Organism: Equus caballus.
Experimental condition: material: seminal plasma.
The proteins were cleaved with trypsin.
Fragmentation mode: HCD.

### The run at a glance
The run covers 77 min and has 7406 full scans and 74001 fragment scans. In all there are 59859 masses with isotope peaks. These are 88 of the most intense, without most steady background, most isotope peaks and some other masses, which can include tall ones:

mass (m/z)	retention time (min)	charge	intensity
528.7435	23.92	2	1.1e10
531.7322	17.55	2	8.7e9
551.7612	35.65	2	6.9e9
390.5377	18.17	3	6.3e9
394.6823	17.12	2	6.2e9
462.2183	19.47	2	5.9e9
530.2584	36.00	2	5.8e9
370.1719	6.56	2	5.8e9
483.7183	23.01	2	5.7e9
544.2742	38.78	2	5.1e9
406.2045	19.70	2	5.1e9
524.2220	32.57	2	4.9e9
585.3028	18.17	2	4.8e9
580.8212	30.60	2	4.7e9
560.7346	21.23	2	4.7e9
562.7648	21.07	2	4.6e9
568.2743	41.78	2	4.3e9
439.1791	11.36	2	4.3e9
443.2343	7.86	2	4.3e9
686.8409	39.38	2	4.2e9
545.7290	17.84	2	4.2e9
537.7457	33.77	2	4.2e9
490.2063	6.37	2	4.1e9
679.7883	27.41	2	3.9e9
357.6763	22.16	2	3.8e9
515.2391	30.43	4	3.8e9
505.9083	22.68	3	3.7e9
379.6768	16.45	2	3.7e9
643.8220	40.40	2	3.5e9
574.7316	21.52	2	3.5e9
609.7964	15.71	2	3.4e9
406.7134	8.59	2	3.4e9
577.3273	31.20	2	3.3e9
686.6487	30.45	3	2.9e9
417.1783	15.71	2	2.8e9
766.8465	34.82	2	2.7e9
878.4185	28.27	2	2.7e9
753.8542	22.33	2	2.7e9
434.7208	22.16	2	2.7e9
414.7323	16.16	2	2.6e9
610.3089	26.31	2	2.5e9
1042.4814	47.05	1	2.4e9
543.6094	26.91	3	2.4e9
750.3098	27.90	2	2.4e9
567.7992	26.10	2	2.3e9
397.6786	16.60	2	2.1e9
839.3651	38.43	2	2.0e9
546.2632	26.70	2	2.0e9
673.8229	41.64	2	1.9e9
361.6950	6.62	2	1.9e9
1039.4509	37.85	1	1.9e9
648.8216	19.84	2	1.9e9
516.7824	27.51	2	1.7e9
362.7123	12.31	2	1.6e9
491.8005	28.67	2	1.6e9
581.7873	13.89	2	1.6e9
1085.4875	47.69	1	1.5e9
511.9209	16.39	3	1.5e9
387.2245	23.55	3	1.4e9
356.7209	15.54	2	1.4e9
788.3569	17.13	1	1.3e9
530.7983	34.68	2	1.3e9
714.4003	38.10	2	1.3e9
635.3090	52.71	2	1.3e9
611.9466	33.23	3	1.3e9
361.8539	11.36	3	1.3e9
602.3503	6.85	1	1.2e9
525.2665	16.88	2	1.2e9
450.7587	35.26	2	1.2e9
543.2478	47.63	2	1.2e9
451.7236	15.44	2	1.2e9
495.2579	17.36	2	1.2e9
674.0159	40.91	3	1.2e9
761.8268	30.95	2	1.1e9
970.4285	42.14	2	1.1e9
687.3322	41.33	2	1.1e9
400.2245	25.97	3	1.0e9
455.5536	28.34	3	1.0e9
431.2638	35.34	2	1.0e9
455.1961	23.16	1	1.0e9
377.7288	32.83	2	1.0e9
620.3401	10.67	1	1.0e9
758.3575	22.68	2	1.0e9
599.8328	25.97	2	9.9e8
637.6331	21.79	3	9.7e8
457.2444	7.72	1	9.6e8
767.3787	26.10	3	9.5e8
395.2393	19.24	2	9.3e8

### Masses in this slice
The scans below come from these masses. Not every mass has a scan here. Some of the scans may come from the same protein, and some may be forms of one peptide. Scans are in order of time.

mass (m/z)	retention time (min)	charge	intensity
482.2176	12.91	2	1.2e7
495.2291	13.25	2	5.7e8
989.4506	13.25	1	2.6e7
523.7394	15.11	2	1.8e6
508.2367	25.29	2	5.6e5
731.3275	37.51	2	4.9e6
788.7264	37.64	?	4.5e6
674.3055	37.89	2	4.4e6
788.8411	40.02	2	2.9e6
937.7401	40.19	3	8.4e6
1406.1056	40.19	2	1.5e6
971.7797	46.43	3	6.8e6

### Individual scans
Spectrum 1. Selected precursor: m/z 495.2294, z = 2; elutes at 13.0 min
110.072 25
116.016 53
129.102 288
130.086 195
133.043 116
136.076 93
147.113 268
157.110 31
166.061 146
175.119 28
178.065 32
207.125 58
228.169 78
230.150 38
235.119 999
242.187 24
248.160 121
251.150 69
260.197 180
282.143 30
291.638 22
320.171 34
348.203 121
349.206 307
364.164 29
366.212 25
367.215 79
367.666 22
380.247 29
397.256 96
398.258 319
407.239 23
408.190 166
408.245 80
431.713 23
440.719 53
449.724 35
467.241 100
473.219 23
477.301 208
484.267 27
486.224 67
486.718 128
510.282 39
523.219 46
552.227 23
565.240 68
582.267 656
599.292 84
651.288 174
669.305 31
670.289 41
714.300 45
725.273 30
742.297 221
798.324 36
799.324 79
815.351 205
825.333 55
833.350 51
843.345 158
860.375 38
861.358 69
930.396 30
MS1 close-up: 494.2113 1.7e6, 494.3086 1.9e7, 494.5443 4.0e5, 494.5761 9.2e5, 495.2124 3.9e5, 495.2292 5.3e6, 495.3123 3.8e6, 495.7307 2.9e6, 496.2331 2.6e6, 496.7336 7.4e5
Top candidate: RYFDC(cam)TK (almost certain)
From: Fibronectin type-II domain-containing protein (A0A3Q2I063)
Explained peaks: 129.102 y1-H2O, 130.086 y1-NH3, 133.043 Imm-C(cam), 136.076 Imm-Y, 147.113 y1, 230.150 y2-H2O, 248.160 y2, 291.638 b4++, 320.171 b2, 408.190 y3, 467.241 b3, 486.224 prec-H2O++, 486.718 prec-NH3++, 523.219 y4, 565.240 b4-NH3, 582.267 b4, 670.289 y5, 714.300 a5, 725.273 b5-NH3, 742.297 b5, 815.351 a6, 825.333 b6-H2O, 833.350 y6, 843.345 b6

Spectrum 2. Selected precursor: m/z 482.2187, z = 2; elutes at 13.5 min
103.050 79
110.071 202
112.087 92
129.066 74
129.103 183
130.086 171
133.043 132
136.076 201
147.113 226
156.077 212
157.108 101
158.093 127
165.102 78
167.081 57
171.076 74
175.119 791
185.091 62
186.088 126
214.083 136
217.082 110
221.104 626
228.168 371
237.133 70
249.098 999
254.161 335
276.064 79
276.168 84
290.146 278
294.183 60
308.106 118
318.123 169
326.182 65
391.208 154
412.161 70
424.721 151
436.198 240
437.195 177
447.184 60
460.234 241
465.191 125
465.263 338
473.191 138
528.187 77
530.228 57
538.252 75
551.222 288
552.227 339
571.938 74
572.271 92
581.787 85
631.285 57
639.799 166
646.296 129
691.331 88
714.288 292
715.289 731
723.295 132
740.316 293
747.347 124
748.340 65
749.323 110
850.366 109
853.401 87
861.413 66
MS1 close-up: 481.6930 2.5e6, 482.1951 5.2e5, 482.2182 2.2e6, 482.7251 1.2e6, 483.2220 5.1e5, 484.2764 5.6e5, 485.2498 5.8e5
Top candidate: TGNEQVC(cam)R (about even)
From: Zinc finger and BTB domain-containing protein 7C (ZBTB7C, A0A9L0S7Q8), if the peptide is right
Explained peaks: 112.087 Imm-R-NH3, 133.043 Imm-C(cam), 157.108 y1-H2O, 158.093 y1-NH3, 175.119 y1, 318.123 y2-NH3, 530.228 b5, 691.331 y5

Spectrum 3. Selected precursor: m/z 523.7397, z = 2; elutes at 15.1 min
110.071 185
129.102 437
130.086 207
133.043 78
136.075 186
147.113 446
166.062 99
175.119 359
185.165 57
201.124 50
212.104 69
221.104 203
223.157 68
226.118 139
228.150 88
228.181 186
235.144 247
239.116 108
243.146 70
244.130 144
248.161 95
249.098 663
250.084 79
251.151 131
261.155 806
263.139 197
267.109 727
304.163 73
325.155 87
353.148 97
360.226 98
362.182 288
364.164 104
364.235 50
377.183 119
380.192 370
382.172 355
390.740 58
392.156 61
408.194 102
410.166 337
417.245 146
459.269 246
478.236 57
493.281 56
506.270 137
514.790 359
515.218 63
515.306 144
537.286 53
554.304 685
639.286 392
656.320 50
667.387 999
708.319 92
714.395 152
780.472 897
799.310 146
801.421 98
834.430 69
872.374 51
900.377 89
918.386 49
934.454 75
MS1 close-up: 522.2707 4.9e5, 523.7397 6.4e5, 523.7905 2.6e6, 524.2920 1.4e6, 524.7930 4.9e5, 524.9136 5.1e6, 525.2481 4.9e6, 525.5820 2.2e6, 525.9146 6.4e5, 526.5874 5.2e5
Top candidate: RYFD(cam)C(cam)TK (less likely)
From: Fibronectin type-II domain-containing protein (A0A3Q2I063), if the peptide is right
Explained peaks: 129.102 y1-H2O, 130.086 y1-NH3, 133.043 Imm-C(cam), 136.075 Imm-Y, 147.113 y1, 248.161 y2, 364.164 y5++, 408.194 y3, 515.218 prec-NH3++, 639.286 b4, 799.310 b5, 872.374 y6-H2O, 900.377 b6

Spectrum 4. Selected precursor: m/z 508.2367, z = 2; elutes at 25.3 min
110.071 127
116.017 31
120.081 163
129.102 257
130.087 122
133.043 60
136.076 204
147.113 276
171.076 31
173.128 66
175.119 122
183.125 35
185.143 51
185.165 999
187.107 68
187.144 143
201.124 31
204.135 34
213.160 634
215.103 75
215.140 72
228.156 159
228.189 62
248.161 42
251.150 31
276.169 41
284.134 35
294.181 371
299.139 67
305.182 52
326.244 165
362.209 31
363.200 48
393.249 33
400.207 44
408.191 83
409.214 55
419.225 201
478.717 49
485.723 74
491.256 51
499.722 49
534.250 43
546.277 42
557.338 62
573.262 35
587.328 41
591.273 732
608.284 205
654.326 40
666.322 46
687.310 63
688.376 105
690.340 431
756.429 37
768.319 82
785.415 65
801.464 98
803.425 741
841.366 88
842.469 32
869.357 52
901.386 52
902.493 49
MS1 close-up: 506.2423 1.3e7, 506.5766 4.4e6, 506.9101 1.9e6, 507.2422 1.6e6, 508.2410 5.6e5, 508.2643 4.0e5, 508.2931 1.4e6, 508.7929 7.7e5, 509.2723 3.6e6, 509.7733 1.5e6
Top candidate: (+26)-RYFDC(cam)TK (about even)
From: Fibronectin type-II domain-containing protein (A0A3Q2I063), if the peptide is right
Explained peaks: 120.081 Imm-F, 129.102 y1-H2O, 130.087 y1-NH3, 133.043 Imm-C(cam), 136.076 Imm-Y, 147.113 y1, 183.125 b1, 248.161 y2, 408.191 y3, 499.722 prec-NH3++, 608.284 b4, 768.319 b5, 841.366 a6, 869.357 b6

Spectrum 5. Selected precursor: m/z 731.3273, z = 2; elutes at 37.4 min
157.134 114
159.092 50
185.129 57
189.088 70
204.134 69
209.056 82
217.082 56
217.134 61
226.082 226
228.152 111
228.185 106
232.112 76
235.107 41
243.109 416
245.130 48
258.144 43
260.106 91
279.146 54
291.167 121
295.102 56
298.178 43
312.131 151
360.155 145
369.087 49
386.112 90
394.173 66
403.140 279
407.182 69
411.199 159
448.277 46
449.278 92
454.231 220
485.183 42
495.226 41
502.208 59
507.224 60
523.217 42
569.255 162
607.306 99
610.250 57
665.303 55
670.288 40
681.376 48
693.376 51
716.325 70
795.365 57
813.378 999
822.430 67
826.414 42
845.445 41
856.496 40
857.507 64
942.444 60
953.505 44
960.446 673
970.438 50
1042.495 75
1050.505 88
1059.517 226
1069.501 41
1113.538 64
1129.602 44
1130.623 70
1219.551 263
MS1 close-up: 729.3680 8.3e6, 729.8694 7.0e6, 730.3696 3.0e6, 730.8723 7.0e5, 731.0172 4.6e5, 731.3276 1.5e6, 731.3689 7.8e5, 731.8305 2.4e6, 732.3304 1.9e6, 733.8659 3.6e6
Top candidate: NQC(cam)VFPFDYSGK (almost certain)
From: Fibronectin type-II domain-containing protein (A0A3Q2I063)
Explained peaks: 204.134 y2, 217.134 internal-FP-CO, 226.082 b2-NH3, 232.112 internal-C(cam)V-CO, 243.109 b2, 245.130 internal-FP, 260.106 internal-C(cam)V, 291.167 y3, 360.155 internal-PFD, 386.112 b3-NH3, 403.140 b3, 454.231 y4, 485.183 b4-NH3, 502.208 b4, 507.224 internal-FPFD, 523.217 internal-PFDY, 569.255 y5, 610.250 internal-PFDYS, 665.303 y11-H2O++, 716.325 y6, 795.365 y7-H2O, 813.378 y7, 942.444 y8-H2O, 960.446 y8, 1042.495 y9-NH3, 1059.517 y9, 1219.551 y10

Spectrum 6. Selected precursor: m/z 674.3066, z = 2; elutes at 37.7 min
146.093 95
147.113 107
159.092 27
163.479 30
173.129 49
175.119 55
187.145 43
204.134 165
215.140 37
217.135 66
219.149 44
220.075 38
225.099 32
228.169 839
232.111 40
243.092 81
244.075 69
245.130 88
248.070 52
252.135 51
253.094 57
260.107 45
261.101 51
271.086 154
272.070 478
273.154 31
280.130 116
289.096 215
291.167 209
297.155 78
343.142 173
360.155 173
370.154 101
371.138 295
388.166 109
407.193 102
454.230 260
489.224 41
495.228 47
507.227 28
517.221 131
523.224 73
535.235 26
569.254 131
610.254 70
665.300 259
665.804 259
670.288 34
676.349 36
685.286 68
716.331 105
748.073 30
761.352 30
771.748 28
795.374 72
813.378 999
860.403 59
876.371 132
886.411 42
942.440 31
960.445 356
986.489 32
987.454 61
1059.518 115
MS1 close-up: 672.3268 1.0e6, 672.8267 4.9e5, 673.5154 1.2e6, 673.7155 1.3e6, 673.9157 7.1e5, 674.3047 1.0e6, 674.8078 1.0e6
Compared with scan 5, this peptide measures about 114.04 Da lighter. Shared peaks include that scan's y2, y3, y4, y5, y6, y7, y8 and y9. Moved by the same mass: scan 5's b3 to 289.096 (b2 here), b4 to 388.166 (b3 here).
Top candidate: QC(cam)VFPFDYSGK (almost certain)
From: Fibronectin type-II domain-containing protein (A0A3Q2I063)
Explained peaks: 147.113 y1, 204.134 y2, 217.135 internal-FP-CO, 232.111 internal-C(cam)V-CO, 245.130 internal-FP, 260.107 internal-C(cam)V, 261.101 a2, 271.086 b2-H2O, 272.070 b2-NH3, 273.154 y3-H2O, 289.096 b2, 291.167 y3, 360.155 internal-PFD, 370.154 b3-H2O, 371.138 b3-NH3, 388.166 b3, 407.193 y7++, 454.230 y4, 507.227 internal-FPFD, 517.221 b4-H2O, 535.235 b4, 569.254 y5, 610.254 internal-PFDYS, 665.300 prec-H2O++, 665.804 prec-H2O++ isotope, 716.331 y6, 761.352 b6-H2O, 795.374 y7-H2O, 813.378 y7, 876.371 b7-H2O, 942.440 y8-H2O, 960.445 y8, 1059.518 y9

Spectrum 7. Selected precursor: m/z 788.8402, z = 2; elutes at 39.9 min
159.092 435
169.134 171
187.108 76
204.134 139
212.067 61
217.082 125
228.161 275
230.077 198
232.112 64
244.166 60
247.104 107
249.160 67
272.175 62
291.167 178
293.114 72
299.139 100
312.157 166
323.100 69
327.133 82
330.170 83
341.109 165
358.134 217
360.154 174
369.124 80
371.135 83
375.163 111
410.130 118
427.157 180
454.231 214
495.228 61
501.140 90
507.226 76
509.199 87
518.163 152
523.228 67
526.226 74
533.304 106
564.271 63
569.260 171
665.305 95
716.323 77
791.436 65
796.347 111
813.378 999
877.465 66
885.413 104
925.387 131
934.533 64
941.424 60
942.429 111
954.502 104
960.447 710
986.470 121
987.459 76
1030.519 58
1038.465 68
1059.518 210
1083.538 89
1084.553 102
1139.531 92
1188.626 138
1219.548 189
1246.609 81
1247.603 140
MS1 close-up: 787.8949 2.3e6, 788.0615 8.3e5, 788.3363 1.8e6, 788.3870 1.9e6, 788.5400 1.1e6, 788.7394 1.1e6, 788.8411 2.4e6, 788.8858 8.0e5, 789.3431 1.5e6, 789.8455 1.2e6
Relative to scan 5, the neutral mass is about 115.03 Da heavier. The peaks in common include that scan's y3, y4, y5, y6, y7, y8, y9 and y10. Shifted by that mass: that scan's b2 to 358.134 (b3 here), b3 to 518.163 (b4 here).
Top candidate: DNQC(cam)VFPFDYSGK (almost certain)
From: Fibronectin type-II domain-containing protein (A0A3Q2I063)
Explained peaks: 187.108 y2-NH3, 204.134 y2, 212.067 b2-H2O, 230.077 b2, 291.167 y3, 341.109 b3-NH3, 358.134 b3, 360.154 internal-PFD, 454.231 y4, 501.140 b4-NH3, 507.226 internal-FPFD, 518.163 b4, 569.260 y5, 665.305 y11-H2O++, 716.323 y6, 796.347 y7-NH3, 813.378 y7, 942.429 y8-H2O, 960.447 y8, 1059.518 y9, 1219.548 y10

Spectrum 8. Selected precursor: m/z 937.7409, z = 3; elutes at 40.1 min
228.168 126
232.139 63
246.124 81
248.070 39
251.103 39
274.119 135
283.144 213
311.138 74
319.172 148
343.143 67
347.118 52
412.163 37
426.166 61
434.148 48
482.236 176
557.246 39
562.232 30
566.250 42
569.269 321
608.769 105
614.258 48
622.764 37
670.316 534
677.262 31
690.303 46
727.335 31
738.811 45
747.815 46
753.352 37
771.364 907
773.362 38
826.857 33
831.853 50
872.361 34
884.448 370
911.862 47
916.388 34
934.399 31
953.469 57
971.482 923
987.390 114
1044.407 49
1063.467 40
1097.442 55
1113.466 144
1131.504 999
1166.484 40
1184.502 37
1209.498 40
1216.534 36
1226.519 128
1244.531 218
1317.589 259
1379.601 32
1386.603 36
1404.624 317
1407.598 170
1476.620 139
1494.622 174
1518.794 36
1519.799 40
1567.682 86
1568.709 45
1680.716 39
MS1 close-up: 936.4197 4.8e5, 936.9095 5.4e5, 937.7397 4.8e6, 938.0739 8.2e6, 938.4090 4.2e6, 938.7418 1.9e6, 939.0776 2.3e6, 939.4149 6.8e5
Top candidate: YFDC(cam)TK(cam)DGSLYSWC(cam)SLTTSYSGR (more likely than not)
From: Fibronectin type-II domain-containing protein (A0A3Q2I063), if the peptide is right
Explained peaks: 232.139 y2, 246.124 internal-SW-CO, 248.070 internal-C(cam)S, 251.103 internal-YS, 274.119 internal-SW, 283.144 a2, 311.138 b2, 319.172 y3, 347.118 internal-WC(cam), 426.166 b3, 434.148 internal-SWC(cam), 482.236 y4, 562.232 internal-DC(cam)TK(cam), 569.269 y5, 614.258 b10-NH3++, 622.764 b10++, 670.316 y6, 738.811 b12-H2O++, 747.815 b12++, 753.352 y7-H2O, 771.364 y7, 831.853 b13-H2O++, 872.361 b6, 884.448 y8, 911.862 b14-H2O++, 953.469 y9-H2O, 971.482 y9, 987.390 b7, 1044.407 b8, 1113.466 b18-NH3++, 1131.504 y10, 1216.534 a10, 1226.519 b10-H2O, 1244.531 b10, 1317.589 y11, 1379.601 a11, 1386.603 y12-H2O, 1404.624 y12, 1407.598 b11, 1476.620 b12-H2O, 1494.622 b12, 1567.682 y13, 1680.716 b13

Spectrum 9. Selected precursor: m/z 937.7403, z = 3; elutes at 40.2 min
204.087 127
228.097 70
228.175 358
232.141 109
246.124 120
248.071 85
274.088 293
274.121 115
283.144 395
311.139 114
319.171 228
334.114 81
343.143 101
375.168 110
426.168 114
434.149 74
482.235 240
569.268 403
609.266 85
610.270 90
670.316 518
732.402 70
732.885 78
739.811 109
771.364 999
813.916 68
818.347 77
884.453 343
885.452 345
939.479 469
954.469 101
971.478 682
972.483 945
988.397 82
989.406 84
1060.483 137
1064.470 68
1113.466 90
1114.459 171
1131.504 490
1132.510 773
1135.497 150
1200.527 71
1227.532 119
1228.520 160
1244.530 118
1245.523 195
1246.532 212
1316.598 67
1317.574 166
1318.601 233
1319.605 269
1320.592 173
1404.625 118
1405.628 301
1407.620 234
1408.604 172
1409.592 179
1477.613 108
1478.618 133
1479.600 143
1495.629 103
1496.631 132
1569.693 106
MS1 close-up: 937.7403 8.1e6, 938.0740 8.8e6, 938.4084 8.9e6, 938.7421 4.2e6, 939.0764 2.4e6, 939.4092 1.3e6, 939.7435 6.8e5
Top candidate: YFDC(cam)TK(cam)DGSLYSWC(cam)SLTTSYSGR (more likely than not); alternatively YFDC(cam)TKD(cam)GSLYSWC(cam)SLTTSYSGR (less likely)
From: Fibronectin type-II domain-containing protein (A0A3Q2I063), if the peptide is right
Explained peaks, taking the likeliest candidate: 232.141 y2, 283.144 a2, 311.139 b2, 319.171 y3, 426.168 b3, 434.149 internal-SWC(cam), 482.235 y4, 569.268 y5, 670.316 y6, 771.364 y7, 884.453 y8, 885.452 y8 isotope, 954.469 y9-NH3, 971.478 y9, 1113.466 b18-NH3++, 1131.504 y10, 1244.530 b10, 1317.574 y11, 1404.625 y12, 1477.613 b12-NH3, 1478.618 b12-NH3 isotope

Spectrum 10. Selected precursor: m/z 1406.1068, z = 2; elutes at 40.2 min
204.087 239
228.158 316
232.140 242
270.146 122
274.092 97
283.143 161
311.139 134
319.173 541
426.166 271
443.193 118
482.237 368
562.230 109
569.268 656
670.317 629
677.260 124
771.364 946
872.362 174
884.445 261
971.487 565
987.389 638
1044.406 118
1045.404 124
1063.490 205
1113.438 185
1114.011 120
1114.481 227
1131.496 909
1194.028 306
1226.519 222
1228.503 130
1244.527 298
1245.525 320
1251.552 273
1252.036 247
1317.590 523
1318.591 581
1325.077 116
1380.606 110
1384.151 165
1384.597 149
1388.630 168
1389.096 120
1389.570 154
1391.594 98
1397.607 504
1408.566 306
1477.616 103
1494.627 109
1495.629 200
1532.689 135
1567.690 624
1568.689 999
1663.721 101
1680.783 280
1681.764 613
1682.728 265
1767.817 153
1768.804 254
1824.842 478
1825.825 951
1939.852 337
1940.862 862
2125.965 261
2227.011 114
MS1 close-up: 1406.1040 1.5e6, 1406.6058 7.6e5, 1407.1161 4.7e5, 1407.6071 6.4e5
Top candidate: YFDC(cam)TK(cam)DGSLYSWC(cam)SLTTSYSGR (more likely than not)
From: Fibronectin type-II domain-containing protein (A0A3Q2I063), if the peptide is right
Explained peaks: 232.140 y2, 283.143 a2, 311.139 b2, 319.173 y3, 426.166 b3, 482.237 y4, 562.230 internal-DC(cam)TK(cam), 569.268 y5, 670.317 y6, 771.364 y7, 872.362 b6, 884.445 y8, 971.487 y9, 987.389 b7, 1044.406 b8, 1045.404 b8 isotope, 1113.438 b9-H2O, 1114.481 y10-NH3, 1226.519 b10-H2O, 1244.527 b10, 1245.525 b10 isotope, 1317.590 y11, 1318.591 y11 isotope, 1389.570 b11-H2O, 1397.607 prec-NH3++, 1494.627 b12, 1567.690 y13, 1568.689 y13 isotope, 1680.783 y14, 1767.817 y15, 1824.842 y16, 1939.852 y17

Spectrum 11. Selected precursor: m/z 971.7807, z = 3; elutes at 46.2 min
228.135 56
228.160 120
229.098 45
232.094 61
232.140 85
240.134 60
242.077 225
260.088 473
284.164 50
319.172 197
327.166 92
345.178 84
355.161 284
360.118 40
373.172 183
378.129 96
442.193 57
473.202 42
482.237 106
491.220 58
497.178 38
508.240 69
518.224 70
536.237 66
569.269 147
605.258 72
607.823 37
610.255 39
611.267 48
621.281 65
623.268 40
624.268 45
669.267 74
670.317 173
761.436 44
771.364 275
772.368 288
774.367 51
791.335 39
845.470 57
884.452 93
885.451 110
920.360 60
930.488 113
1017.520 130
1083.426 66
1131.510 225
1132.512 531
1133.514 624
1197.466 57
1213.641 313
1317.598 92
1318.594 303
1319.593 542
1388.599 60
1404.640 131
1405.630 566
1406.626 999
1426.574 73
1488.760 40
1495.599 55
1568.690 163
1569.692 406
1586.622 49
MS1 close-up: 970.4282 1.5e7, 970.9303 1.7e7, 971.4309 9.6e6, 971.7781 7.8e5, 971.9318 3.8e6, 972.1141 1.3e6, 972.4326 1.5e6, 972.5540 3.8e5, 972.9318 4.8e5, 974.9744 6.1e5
Top candidate: RYFDC(cam)TKDGSLYSWC(cam)SLTTSYSGR selected as M+3 (highly likely)
From: Fibronectin type-II domain-containing protein (A0A3Q2I063)
Explained peaks: 232.140 y2, 319.172 y3, 482.237 y4, 569.269 y5, 670.317 y6, 771.364 y7, 772.368 y7 isotope, 884.452 y8, 885.451 y8 isotope, 1131.510 y10, 1132.512 y10 isotope, 1133.514 y10 2nd isotope, 1317.598 y11, 1318.594 y11 isotope, 1319.593 y11 2nd isotope, 1404.640 y12

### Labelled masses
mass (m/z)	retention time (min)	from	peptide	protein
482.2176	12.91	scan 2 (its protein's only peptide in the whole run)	TGNEQVC(cam)R (only a guess)	ZBTB7C, if the peptide is right (rests on one peptide)
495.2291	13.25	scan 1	RYFDC(cam)TK	Fibronectin type-II domain-containing protein (A0A3Q2I063)
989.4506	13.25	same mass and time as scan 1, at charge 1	RYFDC(cam)TK	Fibronectin type-II domain-containing protein (A0A3Q2I063)
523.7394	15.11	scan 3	RYFD(cam)C(cam)TK (only a guess)	Fibronectin type-II domain-containing protein (A0A3Q2I063), if the peptide is right
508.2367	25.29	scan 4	(+26)-RYFDC(cam)TK (only a guess)	Fibronectin type-II domain-containing protein (A0A3Q2I063), if the peptide is right
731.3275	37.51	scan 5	NQC(cam)VFPFDYSGK	Fibronectin type-II domain-containing protein (A0A3Q2I063)
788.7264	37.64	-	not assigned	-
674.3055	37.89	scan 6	QC(cam)VFPFDYSGK	Fibronectin type-II domain-containing protein (A0A3Q2I063)
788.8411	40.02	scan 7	DNQC(cam)VFPFDYSGK	Fibronectin type-II domain-containing protein (A0A3Q2I063)
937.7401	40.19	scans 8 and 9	YFDC(cam)TK(cam)DGSLYSWC(cam)SLTTSYSGR (uncertain)	Fibronectin type-II domain-containing protein (A0A3Q2I063), if the peptide is right
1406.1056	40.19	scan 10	YFDC(cam)TK(cam)DGSLYSWC(cam)SLTTSYSGR (uncertain)	Fibronectin type-II domain-containing protein (A0A3Q2I063), if the peptide is right
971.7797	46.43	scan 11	RYFDC(cam)TKDGSLYSWC(cam)SLTTSYSGR selected as M+3	Fibronectin type-II domain-containing protein (A0A3Q2I063)

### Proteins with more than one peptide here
- Scans 1, 5, 6, 7 and 11: 5 peptides of Fibronectin type-II domain-containing protein (A0A3Q2I063). These scans cover residues 53-89 of its 142 residues. Scans 3, 4, 8, 9 and 10 may belong here too.